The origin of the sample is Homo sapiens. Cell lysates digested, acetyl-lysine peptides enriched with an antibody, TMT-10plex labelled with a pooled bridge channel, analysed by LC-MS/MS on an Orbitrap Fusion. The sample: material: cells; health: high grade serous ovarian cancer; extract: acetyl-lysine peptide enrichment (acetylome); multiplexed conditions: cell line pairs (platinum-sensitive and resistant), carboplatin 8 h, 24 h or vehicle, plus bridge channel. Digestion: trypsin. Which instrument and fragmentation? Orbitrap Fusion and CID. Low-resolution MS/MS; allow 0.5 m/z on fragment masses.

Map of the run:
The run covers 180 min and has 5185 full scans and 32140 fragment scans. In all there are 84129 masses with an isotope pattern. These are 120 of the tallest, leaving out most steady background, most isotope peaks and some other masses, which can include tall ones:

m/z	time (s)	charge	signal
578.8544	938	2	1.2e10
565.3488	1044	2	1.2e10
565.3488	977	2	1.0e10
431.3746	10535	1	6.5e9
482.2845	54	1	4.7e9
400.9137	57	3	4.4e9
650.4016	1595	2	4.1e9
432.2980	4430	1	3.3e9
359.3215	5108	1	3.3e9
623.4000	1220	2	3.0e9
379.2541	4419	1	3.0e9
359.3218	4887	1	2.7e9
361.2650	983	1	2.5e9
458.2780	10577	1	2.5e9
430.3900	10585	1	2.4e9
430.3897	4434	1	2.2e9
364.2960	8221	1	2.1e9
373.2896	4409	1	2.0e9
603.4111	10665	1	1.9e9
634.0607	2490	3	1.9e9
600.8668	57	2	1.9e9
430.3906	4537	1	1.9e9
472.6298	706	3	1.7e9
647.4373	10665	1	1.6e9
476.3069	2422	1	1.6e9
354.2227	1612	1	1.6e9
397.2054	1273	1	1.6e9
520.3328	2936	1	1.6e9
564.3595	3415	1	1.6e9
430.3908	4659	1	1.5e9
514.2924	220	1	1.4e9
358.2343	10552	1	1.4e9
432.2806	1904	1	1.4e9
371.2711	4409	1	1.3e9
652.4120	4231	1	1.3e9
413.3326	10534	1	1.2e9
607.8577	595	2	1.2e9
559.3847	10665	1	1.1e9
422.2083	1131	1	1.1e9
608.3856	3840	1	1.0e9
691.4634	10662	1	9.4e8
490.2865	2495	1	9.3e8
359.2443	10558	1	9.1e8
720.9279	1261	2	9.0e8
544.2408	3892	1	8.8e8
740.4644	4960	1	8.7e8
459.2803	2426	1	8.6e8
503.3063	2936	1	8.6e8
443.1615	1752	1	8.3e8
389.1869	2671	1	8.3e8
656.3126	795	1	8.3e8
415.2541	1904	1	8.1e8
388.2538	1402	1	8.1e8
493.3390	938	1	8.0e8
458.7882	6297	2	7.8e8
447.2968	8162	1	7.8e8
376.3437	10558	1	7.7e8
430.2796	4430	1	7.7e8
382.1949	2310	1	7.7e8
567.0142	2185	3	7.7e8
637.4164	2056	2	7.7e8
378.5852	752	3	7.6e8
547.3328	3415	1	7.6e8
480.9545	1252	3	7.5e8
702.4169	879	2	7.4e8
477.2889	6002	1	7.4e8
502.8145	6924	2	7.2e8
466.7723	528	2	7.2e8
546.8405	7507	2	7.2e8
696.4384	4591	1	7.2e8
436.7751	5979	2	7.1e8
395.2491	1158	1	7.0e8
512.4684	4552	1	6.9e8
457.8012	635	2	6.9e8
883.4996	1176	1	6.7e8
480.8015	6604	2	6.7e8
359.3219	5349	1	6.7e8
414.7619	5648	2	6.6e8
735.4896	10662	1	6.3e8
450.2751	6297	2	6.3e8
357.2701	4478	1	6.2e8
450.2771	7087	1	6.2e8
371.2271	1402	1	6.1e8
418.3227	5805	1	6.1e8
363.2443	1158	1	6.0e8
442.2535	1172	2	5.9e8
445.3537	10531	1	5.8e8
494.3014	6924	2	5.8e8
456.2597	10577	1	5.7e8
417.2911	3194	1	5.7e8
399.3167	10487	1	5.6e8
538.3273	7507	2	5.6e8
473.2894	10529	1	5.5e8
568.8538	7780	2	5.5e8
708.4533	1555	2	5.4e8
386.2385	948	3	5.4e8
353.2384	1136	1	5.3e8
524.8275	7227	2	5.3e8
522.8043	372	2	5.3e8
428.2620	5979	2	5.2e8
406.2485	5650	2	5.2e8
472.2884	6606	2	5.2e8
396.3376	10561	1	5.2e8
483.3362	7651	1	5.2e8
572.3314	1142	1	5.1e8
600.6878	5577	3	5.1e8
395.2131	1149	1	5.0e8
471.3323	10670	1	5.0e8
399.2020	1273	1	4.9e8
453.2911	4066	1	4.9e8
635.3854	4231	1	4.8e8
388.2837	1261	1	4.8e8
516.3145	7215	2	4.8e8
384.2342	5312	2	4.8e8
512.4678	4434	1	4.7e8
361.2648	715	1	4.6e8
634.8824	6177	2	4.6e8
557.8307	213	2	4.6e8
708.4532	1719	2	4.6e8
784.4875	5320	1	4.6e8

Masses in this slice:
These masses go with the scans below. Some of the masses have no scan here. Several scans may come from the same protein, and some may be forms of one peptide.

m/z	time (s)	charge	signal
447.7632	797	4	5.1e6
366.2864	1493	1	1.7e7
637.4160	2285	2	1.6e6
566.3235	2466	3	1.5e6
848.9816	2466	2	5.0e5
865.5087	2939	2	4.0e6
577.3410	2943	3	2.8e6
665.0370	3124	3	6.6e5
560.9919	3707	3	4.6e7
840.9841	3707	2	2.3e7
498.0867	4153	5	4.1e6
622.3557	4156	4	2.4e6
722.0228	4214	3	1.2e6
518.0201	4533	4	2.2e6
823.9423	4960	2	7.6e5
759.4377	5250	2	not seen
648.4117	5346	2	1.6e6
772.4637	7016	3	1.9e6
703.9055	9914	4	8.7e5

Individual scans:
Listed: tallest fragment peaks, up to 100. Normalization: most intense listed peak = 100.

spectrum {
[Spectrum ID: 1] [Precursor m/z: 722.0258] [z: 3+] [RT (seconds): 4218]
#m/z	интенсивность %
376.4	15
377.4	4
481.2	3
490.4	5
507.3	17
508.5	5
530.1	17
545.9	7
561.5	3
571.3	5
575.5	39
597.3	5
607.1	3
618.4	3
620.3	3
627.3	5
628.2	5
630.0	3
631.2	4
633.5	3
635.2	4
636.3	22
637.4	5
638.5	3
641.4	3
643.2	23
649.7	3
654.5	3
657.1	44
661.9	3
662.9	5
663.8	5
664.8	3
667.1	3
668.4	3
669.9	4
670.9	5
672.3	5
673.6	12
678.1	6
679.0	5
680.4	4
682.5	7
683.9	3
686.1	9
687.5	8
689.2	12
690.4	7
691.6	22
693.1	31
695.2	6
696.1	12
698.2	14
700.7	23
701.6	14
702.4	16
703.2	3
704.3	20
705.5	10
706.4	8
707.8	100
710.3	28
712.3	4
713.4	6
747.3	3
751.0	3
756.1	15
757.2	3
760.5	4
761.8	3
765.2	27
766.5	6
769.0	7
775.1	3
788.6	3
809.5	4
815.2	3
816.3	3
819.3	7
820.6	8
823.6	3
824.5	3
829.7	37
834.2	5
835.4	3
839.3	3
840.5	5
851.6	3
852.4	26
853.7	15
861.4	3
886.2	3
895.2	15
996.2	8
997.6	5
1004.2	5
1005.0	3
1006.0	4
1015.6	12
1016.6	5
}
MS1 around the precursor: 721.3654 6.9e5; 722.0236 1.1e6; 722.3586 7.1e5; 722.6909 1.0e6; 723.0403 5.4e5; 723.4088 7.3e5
Fragment assignments:
  376.4 y_1
  507.3 y_2
  571.3 b_3
  575.5 b_7^2
  636.3 y_3
  637.4 y_3 13C
  657.1 b_8^2
  672.3 b_4
  673.6 y_8^2
  691.6 b_9-18^2
  700.7 b_9^2
  756.1 b_10-18^2
  765.2 b_10^2 or y_4
  819.3 b_5
  820.6 b_11-18^2
  829.7 b_11^2
  852.4 y_5
  895.2 b_12^2
  1015.6 y_6
  1016.6 y_6 13C
Best candidate: (+229.16)-FGHTFC(+57.02)K(+42.01)YSEEMK(+229.16) (very high)
Protein: Transcriptional activator protein Pur-alpha (PURA, Q00577)

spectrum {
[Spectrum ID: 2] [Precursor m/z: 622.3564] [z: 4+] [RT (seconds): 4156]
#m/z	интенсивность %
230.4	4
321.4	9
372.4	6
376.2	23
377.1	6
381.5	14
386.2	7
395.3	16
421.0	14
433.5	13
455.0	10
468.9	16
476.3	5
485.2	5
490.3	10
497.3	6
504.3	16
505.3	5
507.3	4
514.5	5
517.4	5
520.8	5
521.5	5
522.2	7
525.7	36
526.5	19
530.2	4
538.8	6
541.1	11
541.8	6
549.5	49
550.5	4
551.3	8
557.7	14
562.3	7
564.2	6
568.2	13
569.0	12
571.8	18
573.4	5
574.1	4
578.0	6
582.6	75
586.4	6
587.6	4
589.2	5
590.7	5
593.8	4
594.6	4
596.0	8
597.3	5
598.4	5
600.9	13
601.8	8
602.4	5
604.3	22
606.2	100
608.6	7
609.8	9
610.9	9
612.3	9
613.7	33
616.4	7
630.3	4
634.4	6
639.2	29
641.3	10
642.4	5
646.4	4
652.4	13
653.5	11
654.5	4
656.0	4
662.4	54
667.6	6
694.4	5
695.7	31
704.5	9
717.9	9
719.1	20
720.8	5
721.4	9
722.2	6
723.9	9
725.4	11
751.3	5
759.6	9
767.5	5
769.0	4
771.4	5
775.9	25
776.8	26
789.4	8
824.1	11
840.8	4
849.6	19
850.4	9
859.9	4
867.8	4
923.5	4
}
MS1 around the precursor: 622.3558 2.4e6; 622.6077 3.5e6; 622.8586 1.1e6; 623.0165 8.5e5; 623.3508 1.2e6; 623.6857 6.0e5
Fragment assignments:
  321.4 y_3^2
  376.2 y_1
  377.1 y_1 13C
  395.3 b_5^2
  468.9 b_6^2
  504.3 y_2
  505.3 y_2 13C
  525.7 b_7^2
  549.5 y_8^2
  551.3 b_3
  582.6 b_8^2
  606.2 y_9^2
  639.2 b_9^2
  641.3 y_3
  642.4 y_3 13C
  652.4 b_4
  662.4 y_10^2
  695.7 b_10^2
  719.1 y_11^2
  723.9 b_11^2
  759.6 b_12^2
  775.9 y_12^2
  789.4 b_5
  824.1 b_13^2
  849.6 y_13^2
Best candidate: (+229.16)-HLATHFNLLIGAEAQHQK(+229.16) (very high)
Protein: Liprin-beta-1 (PPFIBP1, Q86W92)

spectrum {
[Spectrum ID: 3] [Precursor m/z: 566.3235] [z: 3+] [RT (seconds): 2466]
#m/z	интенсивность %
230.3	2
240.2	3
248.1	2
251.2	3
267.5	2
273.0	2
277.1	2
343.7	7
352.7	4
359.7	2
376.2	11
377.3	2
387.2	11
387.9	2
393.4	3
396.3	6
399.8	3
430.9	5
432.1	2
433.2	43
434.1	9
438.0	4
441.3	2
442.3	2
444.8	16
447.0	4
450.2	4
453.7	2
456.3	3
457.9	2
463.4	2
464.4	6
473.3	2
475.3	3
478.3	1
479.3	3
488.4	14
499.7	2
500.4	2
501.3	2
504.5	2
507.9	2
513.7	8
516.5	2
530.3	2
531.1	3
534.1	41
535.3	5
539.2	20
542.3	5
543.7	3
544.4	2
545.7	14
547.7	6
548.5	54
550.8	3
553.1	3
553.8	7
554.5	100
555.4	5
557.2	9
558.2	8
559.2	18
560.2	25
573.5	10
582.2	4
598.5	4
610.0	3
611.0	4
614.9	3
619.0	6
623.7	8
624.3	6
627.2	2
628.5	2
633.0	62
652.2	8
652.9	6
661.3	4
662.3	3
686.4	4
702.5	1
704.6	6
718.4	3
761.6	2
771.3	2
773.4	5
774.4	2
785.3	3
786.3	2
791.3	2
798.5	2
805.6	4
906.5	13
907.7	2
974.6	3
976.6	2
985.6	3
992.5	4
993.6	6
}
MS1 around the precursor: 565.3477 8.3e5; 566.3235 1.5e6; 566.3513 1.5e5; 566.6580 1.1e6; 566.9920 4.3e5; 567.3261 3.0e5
Fragment assignments:
  376.2 y_1
  377.3 y_1 13C
  387.2 y_5-18^2
  433.2 y_2
  434.1 y_2 13C
  444.8 b_6-18^2
  488.4 b_7-18^2
  534.1 y_3
  573.5 b_8-18^2
  623.7 b_9-18^2
  633.0 b_9^2
  704.6 y_4
  718.4 b_4
  906.5 b_6
  907.7 b_6 13C
  993.6 b_7
Best candidate: (+229.16)-IVEM(+15.99)STSK(+42.01)TGK(+229.16) (very high)
Protein: Eukaryotic translation initiation factor 5A-1 (EIF5A, P63241) (or a close relative)

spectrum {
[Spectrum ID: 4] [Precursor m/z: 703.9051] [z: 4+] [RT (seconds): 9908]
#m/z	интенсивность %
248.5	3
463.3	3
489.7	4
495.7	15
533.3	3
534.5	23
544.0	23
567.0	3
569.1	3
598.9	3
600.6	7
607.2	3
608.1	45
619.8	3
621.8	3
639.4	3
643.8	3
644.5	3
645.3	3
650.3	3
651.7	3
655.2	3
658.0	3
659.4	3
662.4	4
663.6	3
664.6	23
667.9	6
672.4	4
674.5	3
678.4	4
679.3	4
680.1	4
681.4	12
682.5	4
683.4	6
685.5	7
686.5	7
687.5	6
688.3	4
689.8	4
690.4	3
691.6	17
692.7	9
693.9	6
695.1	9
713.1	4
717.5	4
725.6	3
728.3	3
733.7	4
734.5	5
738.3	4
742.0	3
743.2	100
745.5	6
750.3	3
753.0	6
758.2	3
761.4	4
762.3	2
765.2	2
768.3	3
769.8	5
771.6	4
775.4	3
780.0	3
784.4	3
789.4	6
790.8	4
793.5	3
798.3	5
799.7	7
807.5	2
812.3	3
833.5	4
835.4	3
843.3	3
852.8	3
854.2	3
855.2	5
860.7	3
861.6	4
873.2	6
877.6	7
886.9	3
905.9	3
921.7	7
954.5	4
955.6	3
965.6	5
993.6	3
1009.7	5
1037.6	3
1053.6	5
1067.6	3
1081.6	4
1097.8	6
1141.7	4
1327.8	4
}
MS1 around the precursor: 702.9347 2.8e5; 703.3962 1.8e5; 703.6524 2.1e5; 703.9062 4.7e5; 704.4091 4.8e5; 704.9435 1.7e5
Fragment assignments:
  495.7 y_11^3 or y_6^2
  534.5 b_7^2
  544.0 y_7^2
  608.1 b_8^2
  664.6 b_9^2
  678.4 b_4
  743.2 y_11^2
  954.5 b_6
  955.6 b_6 13C
  1327.8 b_9
Best candidate: (+229.16)-AITYFEIFLPTSLPPELHHK(+229.16) picked at isotope +1 (very high)
Protein: Proteasome activator complex subunit 4 (PSME4, Q14997)

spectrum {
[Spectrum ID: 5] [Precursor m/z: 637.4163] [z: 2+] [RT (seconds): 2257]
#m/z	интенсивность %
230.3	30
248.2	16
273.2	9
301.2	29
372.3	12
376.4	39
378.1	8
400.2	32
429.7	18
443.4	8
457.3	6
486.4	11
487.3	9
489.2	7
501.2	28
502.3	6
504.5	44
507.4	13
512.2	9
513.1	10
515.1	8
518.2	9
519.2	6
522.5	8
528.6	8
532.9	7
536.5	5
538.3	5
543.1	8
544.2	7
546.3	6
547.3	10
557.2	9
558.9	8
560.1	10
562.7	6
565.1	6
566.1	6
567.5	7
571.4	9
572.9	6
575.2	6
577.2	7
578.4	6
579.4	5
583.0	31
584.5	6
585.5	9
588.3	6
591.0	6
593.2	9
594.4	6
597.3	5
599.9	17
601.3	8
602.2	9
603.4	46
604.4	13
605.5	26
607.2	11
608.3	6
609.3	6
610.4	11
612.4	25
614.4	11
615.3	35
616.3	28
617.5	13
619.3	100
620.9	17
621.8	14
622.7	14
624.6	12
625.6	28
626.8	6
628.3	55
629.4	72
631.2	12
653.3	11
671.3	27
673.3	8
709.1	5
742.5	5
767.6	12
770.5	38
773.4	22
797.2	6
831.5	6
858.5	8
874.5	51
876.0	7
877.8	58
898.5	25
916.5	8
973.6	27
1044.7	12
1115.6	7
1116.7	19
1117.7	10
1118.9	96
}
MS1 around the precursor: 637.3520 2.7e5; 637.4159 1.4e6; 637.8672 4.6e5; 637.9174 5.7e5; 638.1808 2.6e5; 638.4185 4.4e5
Fragment assignments:
  273.2 a_1
  301.2 b_1
  372.3 a_2
  376.4 y_1
  400.2 b_2
  501.2 b_3
  502.3 b_3 13C
  504.5 y_2
  603.4 y_3
  604.4 y_3 13C
  628.3 prec-18^2
  629.4 prec-17^2
  653.3 b_4-18
  671.3 b_4
  770.5 b_5
  773.4 y_4
  874.5 y_5
  898.5 b_6
  973.6 y_6
Best candidate: (+229.16)-AVTK(+42.01)VQK(+229.16) (high)
Protein: Histone H2B type 2-F (H2BC18, Q5QNW6)

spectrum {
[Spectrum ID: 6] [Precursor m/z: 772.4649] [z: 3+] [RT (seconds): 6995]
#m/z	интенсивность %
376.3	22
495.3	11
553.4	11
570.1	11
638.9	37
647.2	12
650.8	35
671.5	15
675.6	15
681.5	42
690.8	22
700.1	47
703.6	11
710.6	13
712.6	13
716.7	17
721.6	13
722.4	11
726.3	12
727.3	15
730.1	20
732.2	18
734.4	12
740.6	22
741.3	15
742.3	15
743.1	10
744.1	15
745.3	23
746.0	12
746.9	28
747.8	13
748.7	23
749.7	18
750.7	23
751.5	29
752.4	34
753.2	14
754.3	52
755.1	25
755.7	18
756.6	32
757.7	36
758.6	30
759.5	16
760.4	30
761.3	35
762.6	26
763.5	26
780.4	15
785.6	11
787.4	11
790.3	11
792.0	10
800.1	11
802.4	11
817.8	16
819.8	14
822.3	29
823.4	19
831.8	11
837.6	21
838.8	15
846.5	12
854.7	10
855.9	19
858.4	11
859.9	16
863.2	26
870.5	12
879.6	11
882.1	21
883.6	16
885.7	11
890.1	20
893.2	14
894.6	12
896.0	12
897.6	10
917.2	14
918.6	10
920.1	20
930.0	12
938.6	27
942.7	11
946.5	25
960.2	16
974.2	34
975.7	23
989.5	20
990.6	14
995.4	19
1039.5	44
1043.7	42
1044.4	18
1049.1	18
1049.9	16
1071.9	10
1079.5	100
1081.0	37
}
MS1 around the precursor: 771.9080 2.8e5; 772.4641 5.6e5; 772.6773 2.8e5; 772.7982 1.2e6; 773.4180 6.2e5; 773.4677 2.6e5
Fragment assignments: -
Best candidate: unidentified

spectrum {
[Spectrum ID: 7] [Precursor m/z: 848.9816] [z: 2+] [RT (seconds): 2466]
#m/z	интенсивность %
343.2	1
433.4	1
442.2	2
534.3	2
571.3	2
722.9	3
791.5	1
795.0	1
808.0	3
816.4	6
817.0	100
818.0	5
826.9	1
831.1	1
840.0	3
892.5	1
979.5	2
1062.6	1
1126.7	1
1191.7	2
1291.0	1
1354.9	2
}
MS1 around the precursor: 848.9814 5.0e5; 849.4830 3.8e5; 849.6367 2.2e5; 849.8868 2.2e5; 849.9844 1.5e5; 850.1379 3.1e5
Fragment assignments:
  343.2 b_1
  534.3 y_3
  571.3 b_3
  840.0 prec-18^2
Best candidate: (+229.16)-IVEM(+15.99)STSK(+42.01)TGK(+229.16) (high)
Protein: Eukaryotic translation initiation factor 5A-1 (EIF5A, P63241) (or a close relative)

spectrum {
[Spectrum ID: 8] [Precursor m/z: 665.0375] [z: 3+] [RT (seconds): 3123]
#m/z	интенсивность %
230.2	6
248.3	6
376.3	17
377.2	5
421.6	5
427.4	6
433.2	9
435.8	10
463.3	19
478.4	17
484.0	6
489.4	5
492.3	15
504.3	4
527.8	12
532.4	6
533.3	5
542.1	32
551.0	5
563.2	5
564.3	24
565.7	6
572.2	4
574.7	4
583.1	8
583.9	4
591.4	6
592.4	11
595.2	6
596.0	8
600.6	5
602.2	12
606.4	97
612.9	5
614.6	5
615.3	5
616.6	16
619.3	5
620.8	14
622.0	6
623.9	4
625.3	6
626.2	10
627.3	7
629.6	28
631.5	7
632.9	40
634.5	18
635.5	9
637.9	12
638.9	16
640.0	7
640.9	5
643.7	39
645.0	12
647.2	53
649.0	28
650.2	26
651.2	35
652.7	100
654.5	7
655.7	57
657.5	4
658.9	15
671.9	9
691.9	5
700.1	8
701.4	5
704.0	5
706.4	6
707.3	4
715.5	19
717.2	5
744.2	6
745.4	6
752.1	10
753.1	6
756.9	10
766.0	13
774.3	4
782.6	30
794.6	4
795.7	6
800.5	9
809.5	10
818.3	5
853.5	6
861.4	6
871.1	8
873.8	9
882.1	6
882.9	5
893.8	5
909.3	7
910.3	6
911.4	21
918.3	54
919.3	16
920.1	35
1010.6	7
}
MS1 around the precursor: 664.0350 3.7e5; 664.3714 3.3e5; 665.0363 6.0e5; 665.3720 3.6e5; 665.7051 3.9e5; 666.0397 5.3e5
Fragment assignments:
  376.3 y_1
  377.2 y_1 13C
  435.8 b_5^2
  463.3 y_2
  492.3 b_6^2
  542.1 b_7^2
  564.3 y_3
  606.4 b_8^2
  647.2 y_9^2
  651.2 y_4
  671.9 b_9^2
  715.5 b_10^2
  756.9 b_11-18^2
  766.0 b_11^2
  782.6 y_5
  800.5 b_12-18^2
  809.5 b_12^2
  911.4 y_6
  1010.6 y_7
Best candidate: (+229.16)-GRPC(+57.02)K(+42.01)IVEMSTSK(+229.16) (very high)
Protein: Eukaryotic translation initiation factor 5A-1 (EIF5A, P63241) (or a close relative)

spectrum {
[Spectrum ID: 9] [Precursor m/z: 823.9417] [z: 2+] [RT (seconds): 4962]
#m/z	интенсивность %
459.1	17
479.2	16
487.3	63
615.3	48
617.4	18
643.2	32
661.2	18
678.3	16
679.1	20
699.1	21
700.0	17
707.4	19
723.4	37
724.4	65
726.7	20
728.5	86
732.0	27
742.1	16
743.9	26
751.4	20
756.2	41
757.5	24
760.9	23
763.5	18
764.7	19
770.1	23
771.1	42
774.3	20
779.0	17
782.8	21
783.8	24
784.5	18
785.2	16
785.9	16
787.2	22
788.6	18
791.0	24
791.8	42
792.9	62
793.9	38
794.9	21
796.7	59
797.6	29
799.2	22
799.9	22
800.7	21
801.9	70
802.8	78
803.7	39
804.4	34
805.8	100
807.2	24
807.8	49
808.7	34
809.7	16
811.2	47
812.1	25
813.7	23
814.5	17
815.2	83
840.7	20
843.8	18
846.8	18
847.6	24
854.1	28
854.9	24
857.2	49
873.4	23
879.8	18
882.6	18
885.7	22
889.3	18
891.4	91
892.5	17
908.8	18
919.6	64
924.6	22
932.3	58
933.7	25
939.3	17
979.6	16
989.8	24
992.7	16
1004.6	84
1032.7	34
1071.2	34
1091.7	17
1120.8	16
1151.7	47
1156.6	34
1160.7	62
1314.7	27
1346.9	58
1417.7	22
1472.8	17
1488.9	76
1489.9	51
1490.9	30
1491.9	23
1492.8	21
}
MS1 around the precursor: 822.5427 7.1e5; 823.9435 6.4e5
Fragment assignments:
  479.2 y_4-17
  487.3 b_3
  615.3 b_4
  643.2 y_5
  728.5 b_5
  756.2 y_6
  815.2 prec-18^2
  873.4 b_6-18
  891.4 b_6
  892.5 b_6 13C
  919.6 y_7
  1004.6 b_7
  1032.7 y_8
  1151.7 b_8
  1160.7 y_9
  1314.7 b_9
  1346.9 y_11
  1472.8 b_11
Best candidate: (+229.16)-AGEQIYIFYGTR (very high)
Protein: Actin-histidine N-methyltransferase (SETD3, Q86TU7)

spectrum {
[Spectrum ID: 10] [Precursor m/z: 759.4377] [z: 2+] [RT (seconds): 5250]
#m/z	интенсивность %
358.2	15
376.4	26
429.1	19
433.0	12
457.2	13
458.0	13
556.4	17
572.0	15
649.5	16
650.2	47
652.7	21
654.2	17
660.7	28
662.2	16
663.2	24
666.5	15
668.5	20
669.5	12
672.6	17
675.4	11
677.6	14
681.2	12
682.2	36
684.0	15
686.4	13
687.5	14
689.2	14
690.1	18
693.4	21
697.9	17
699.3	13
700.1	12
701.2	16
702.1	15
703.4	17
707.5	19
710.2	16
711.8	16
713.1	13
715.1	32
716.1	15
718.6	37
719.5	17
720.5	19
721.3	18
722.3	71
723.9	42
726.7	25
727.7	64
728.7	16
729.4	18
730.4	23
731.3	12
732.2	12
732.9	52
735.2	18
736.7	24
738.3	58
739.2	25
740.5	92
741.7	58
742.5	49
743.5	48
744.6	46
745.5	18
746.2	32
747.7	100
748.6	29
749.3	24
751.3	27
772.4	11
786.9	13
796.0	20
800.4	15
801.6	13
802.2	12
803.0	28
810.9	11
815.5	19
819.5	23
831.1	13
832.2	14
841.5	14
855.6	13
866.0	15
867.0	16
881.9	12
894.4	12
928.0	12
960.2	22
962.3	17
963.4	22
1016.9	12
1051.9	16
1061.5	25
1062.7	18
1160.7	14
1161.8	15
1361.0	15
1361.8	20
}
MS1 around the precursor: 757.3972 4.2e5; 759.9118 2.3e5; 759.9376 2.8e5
Fragment assignments:
  358.2 b_1 or y_4-18
  376.4 y_4
  556.4 b_3
  687.5 b_4
  718.6 y_8
  719.5 y_8 13C
  1061.5 y_11
  1062.7 y_11 13C
  1160.7 y_12
Best candidate: (+229.16)-QVVMLLTAGSGGR (high)
Protein: ATP-dependent RNA helicase DHX33 (DHX33, Q9H6R0)

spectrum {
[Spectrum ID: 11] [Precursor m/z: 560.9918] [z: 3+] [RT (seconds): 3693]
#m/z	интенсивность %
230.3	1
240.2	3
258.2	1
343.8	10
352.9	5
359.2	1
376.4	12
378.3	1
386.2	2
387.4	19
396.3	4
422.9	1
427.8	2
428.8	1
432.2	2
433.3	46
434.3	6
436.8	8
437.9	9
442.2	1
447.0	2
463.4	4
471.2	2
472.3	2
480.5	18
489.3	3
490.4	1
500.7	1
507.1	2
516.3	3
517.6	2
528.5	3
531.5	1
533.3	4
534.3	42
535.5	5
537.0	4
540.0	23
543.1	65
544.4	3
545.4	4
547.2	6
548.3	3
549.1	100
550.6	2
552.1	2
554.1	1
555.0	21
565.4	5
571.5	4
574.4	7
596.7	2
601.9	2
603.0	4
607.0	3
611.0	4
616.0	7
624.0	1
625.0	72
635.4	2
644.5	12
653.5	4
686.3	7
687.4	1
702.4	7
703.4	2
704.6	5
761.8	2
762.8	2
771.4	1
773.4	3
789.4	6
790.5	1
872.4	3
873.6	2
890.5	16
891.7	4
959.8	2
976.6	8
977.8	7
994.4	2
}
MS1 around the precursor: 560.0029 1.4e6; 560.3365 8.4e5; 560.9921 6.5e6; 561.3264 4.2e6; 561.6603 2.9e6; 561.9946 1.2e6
Compared with scan 3, the neutral mass is about 16.00 Da lighter. The peaks in common include scan 3's y_1, y_2, y_3 and y_4. Moved by the same mass, divided by the ion's charge: scan 3's b_4 to 702.4, b_6 to 890.5, b_9^2 to 625.0.
Fragment assignments:
  376.4 y_1
  387.4 y_5-18^2
  396.3 y_5^2
  433.3 y_2
  434.3 y_2 13C
  437.9 y_6-18^2
  480.5 b_7-18^2
  489.3 b_7^2
  516.3 y_3-18
  534.3 y_3
  535.5 y_3 13C
  555.0 prec-18^3
  574.4 b_8^2
  625.0 b_9^2
  644.5 b_10-18^2
  653.5 b_10^2
  702.4 b_4
  703.4 b_4 13C
  704.6 y_4
  773.4 y_5-18
  789.4 b_5
  790.5 b_5 13C
  872.4 b_6-18
  873.6 b_6-18 13C
  890.5 b_6
Best candidate: (+229.16)-IVEMSTSK(+42.01)TGK(+229.16) (very high)
Protein: Eukaryotic translation initiation factor 5A-1 (EIF5A, P63241) (or a close relative)

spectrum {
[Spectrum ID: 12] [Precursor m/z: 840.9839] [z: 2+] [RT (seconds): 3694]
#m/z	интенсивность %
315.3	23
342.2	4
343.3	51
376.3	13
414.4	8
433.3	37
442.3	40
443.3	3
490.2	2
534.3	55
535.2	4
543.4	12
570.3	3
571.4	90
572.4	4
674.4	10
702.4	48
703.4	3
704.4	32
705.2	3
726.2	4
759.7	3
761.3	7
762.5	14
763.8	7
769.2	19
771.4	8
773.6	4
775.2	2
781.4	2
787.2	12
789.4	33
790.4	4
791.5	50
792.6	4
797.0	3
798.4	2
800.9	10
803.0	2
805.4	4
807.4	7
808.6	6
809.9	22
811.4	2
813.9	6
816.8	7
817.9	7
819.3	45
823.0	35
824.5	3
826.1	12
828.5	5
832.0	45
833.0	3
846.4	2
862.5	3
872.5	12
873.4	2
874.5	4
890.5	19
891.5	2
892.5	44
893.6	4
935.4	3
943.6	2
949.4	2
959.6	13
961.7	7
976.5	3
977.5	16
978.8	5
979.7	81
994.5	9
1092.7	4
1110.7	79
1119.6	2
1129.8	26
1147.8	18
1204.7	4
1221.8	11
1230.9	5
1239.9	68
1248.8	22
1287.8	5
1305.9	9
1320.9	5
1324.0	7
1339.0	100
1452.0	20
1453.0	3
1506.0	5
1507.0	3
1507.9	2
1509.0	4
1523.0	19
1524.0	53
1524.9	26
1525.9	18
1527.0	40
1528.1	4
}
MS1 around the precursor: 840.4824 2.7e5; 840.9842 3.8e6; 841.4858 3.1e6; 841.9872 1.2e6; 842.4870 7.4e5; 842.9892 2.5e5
Same neutral mass as scan 11, in a different charge state and at about the same time. Recurring here: scan 11's b_4, b_5, b_6, y_1, y_2, y_3 and y_4.
Fragment assignments:
  315.3 a_1
  343.3 b_1
  376.3 y_1
  414.4 a_2
  433.3 y_2
  442.3 b_2
  443.3 b_2 13C
  534.3 y_3
  535.2 y_3 13C
  543.4 a_3
  571.4 b_3
  572.4 b_3 13C
  674.4 a_4
  702.4 b_4
  703.4 b_4 13C
  704.4 y_4
  705.2 y_4 13C
  771.4 b_5-18
  773.6 y_5-18
  789.4 b_5
  790.4 b_5 13C
  791.5 y_5
  792.6 y_5 13C
  832.0 prec-18^2
  862.5 a_6
  872.5 b_6-18
  873.4 b_6-18 13C
  874.5 y_6-18
  890.5 b_6
  891.5 b_6 13C
  892.5 y_6
  893.6 y_6 13C
  959.6 b_7-18
  961.7 y_7-18
  977.5 b_7
  979.7 y_7
  1092.7 y_8-18
  1110.7 y_8
  1119.6 a_8
  1129.8 b_8-18
  1147.8 b_8
  1239.9 y_9
  1248.8 b_9
  1287.8 b_10-18
  1305.9 b_10
  1320.9 y_10-18
  1339.0 y_10
Best candidate: (+229.16)-IVEMSTSK(+42.01)TGK(+229.16) (very high)
Protein: Eukaryotic translation initiation factor 5A-1 (EIF5A, P63241) (or a close relative)

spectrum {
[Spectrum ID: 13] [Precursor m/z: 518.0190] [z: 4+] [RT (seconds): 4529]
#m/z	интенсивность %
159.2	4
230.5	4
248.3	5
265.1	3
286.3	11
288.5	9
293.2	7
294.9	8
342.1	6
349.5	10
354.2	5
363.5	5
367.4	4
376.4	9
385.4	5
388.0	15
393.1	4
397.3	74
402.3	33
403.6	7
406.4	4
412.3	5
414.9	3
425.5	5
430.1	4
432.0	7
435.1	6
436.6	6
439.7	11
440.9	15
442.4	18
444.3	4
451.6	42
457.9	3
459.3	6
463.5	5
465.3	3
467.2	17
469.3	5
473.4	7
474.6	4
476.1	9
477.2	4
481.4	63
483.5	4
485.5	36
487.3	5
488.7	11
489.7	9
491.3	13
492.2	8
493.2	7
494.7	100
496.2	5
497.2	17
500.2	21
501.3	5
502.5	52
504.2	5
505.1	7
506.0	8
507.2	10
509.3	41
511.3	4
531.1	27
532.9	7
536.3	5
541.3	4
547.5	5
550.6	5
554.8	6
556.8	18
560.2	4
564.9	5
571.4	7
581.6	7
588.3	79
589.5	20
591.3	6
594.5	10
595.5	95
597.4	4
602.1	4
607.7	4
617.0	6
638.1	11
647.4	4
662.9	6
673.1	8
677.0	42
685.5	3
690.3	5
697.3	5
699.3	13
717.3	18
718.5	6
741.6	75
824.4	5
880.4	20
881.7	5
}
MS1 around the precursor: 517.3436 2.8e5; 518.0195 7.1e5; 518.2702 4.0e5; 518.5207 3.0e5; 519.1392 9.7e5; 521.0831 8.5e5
Fragment assignments:
  159.2 imm W
  294.9 y_4^2 or b_3^2
  397.3 b_8^3
  402.3 y_3
  440.9 y_6^2
  451.6 b_9^3
  481.4 b_6^2
  491.3 b_2
  494.7 y_11^3 or b_10^3
  531.1 b_7^2
  554.8 y_8^2
  556.8 b_11^3
  588.3 y_4 or b_3
  595.5 b_8^2
  673.1 y_10^2
  677.0 b_9^2
  699.3 y_5-18
  717.3 y_5
  718.5 y_5 13C
  741.6 y_11^2 or b_10^2
  824.4 b_5
  880.4 y_6
Best candidate: (+229.16)-FNPHVHVEYEWNLR (very high)
Protein: Arf-GAP with SH3 domain, ANK repeat and PH domain-containing protein 1 (ASAP1, Q9ULH1)

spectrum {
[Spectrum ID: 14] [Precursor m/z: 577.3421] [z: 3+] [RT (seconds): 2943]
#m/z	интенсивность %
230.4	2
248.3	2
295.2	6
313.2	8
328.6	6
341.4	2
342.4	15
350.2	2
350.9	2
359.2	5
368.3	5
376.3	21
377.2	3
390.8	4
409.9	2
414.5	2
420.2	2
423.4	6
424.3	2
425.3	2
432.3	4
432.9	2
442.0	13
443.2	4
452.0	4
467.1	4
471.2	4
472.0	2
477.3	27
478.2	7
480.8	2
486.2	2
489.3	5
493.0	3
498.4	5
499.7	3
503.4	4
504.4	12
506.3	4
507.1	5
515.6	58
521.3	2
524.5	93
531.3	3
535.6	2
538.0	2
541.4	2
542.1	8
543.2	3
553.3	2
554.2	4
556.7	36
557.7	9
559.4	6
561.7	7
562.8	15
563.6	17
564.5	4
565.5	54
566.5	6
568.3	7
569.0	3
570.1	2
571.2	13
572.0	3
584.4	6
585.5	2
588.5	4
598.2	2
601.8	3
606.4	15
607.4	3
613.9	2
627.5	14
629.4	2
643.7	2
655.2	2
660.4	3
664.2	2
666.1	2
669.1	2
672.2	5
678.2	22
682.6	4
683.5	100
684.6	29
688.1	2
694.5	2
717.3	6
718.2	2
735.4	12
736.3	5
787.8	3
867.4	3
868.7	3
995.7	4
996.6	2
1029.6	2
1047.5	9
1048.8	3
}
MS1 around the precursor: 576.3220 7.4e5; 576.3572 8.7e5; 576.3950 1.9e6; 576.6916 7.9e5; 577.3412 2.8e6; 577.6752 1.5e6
Fragment assignments:
  342.4 b_4^2
  376.3 y_1
  377.2 y_1 13C
  432.3 y_5^2
  471.2 b_2
  477.3 y_2
  478.2 y_2 13C
  524.5 y_7^2
  562.8 b_8^2
  584.4 b_3
  585.5 b_3 13C
  606.4 y_3
  607.4 y_3 13C
  627.5 b_9^2
  678.2 b_10^2
  683.5 b_4
  684.6 b_4 13C
  735.4 y_4
  736.3 y_4 13C
  995.7 b_7
  996.6 b_7 13C
  1047.5 y_7
Best candidate: (+229.16)-AK(+42.01)LVPSQEETK(+229.16) (very high)
Protein: Nuclear autoantigenic sperm protein (NASP, P49321)

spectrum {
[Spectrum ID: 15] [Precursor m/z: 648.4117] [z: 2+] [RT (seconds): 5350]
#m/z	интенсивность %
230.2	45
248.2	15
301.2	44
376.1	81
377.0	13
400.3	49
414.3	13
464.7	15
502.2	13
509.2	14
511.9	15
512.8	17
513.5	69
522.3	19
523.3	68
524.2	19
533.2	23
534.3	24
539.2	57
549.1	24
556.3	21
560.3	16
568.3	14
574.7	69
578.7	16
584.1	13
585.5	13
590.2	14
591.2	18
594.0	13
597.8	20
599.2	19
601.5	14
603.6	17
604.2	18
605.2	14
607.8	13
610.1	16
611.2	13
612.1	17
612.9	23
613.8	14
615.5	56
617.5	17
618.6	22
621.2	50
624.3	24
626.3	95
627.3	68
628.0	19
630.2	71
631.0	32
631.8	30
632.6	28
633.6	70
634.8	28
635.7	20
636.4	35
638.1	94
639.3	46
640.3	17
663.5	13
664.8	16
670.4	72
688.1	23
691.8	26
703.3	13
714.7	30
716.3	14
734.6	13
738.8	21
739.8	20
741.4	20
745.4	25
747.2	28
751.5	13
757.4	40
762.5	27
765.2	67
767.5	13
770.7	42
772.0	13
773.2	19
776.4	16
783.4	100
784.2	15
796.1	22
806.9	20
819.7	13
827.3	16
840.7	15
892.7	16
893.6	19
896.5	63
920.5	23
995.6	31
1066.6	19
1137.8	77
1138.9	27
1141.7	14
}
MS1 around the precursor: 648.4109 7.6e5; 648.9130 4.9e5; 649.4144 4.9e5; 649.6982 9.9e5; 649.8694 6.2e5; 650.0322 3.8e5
Fragment assignments:
  301.2 b_1
  376.1 y_1
  377.0 y_1 13C
  400.3 b_2
  513.5 b_3
  522.3 y_2-17
  539.2 y_2
  626.3 b_4
  670.4 y_3
  757.4 b_5
  783.4 y_4
  896.5 y_5
  920.5 b_6
  995.6 y_6
Best candidate: (+229.16)-AVLIMYK(+229.16) (very high)
Protein: AP-3 complex subunit delta-1 (AP3D1, O14617)

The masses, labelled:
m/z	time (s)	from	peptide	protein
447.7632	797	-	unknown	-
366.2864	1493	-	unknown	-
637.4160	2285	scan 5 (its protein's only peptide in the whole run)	(+229.16)-AVTK(+42.01)VQK(+229.16)	H2BC18 (rests on one peptide)
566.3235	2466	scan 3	(+229.16)-IVEM(+15.99)STSK(+42.01)TGK(+229.16)	EIF5A (or a close relative)
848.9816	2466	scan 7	(+229.16)-IVEM(+15.99)STSK(+42.01)TGK(+229.16)	EIF5A (or a close relative)
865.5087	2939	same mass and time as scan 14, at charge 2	(+229.16)-AK(+42.01)LVPSQEETK(+229.16)	NASP
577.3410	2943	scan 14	(+229.16)-AK(+42.01)LVPSQEETK(+229.16)	NASP
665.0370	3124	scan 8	(+229.16)-GRPC(+57.02)K(+42.01)IVEMSTSK(+229.16)	EIF5A (or a close relative)
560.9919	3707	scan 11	(+229.16)-IVEMSTSK(+42.01)TGK(+229.16)	EIF5A (or a close relative)
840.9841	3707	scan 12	(+229.16)-IVEMSTSK(+42.01)TGK(+229.16)	EIF5A (or a close relative)
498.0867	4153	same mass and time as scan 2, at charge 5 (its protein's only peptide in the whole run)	(+229.16)-HLATHFNLLIGAEAQHQK(+229.16)	PPFIBP1 (rests on one peptide)
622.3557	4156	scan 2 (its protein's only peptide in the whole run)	(+229.16)-HLATHFNLLIGAEAQHQK(+229.16)	PPFIBP1 (rests on one peptide)
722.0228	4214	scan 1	(+229.16)-FGHTFC(+57.02)K(+42.01)YSEEMK(+229.16)	PURA
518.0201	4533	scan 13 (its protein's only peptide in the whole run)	(+229.16)-FNPHVHVEYEWNLR	ASAP1 (rests on one peptide)
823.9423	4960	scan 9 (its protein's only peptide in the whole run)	(+229.16)-AGEQIYIFYGTR	SETD3 (rests on one peptide)
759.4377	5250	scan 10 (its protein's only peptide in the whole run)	(+229.16)-QVVMLLTAGSGGR	DHX33 (rests on one peptide)
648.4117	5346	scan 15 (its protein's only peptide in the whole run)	(+229.16)-AVLIMYK(+229.16)	AP3D1 (rests on one peptide)
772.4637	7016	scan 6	unknown	-
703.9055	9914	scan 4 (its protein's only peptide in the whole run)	(+229.16)-AITYFEIFLPTSLPPELHHK(+229.16) picked at isotope +1	PSME4 (rests on one peptide)

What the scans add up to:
- Scans 3, 7, 8, 11 and 12: 2 peptides of Eukaryotic translation initiation factor 5A-1 (EIF5A, P63241). These scans cover residues 35-50 of its 154 residues. Each could also come from a close relative.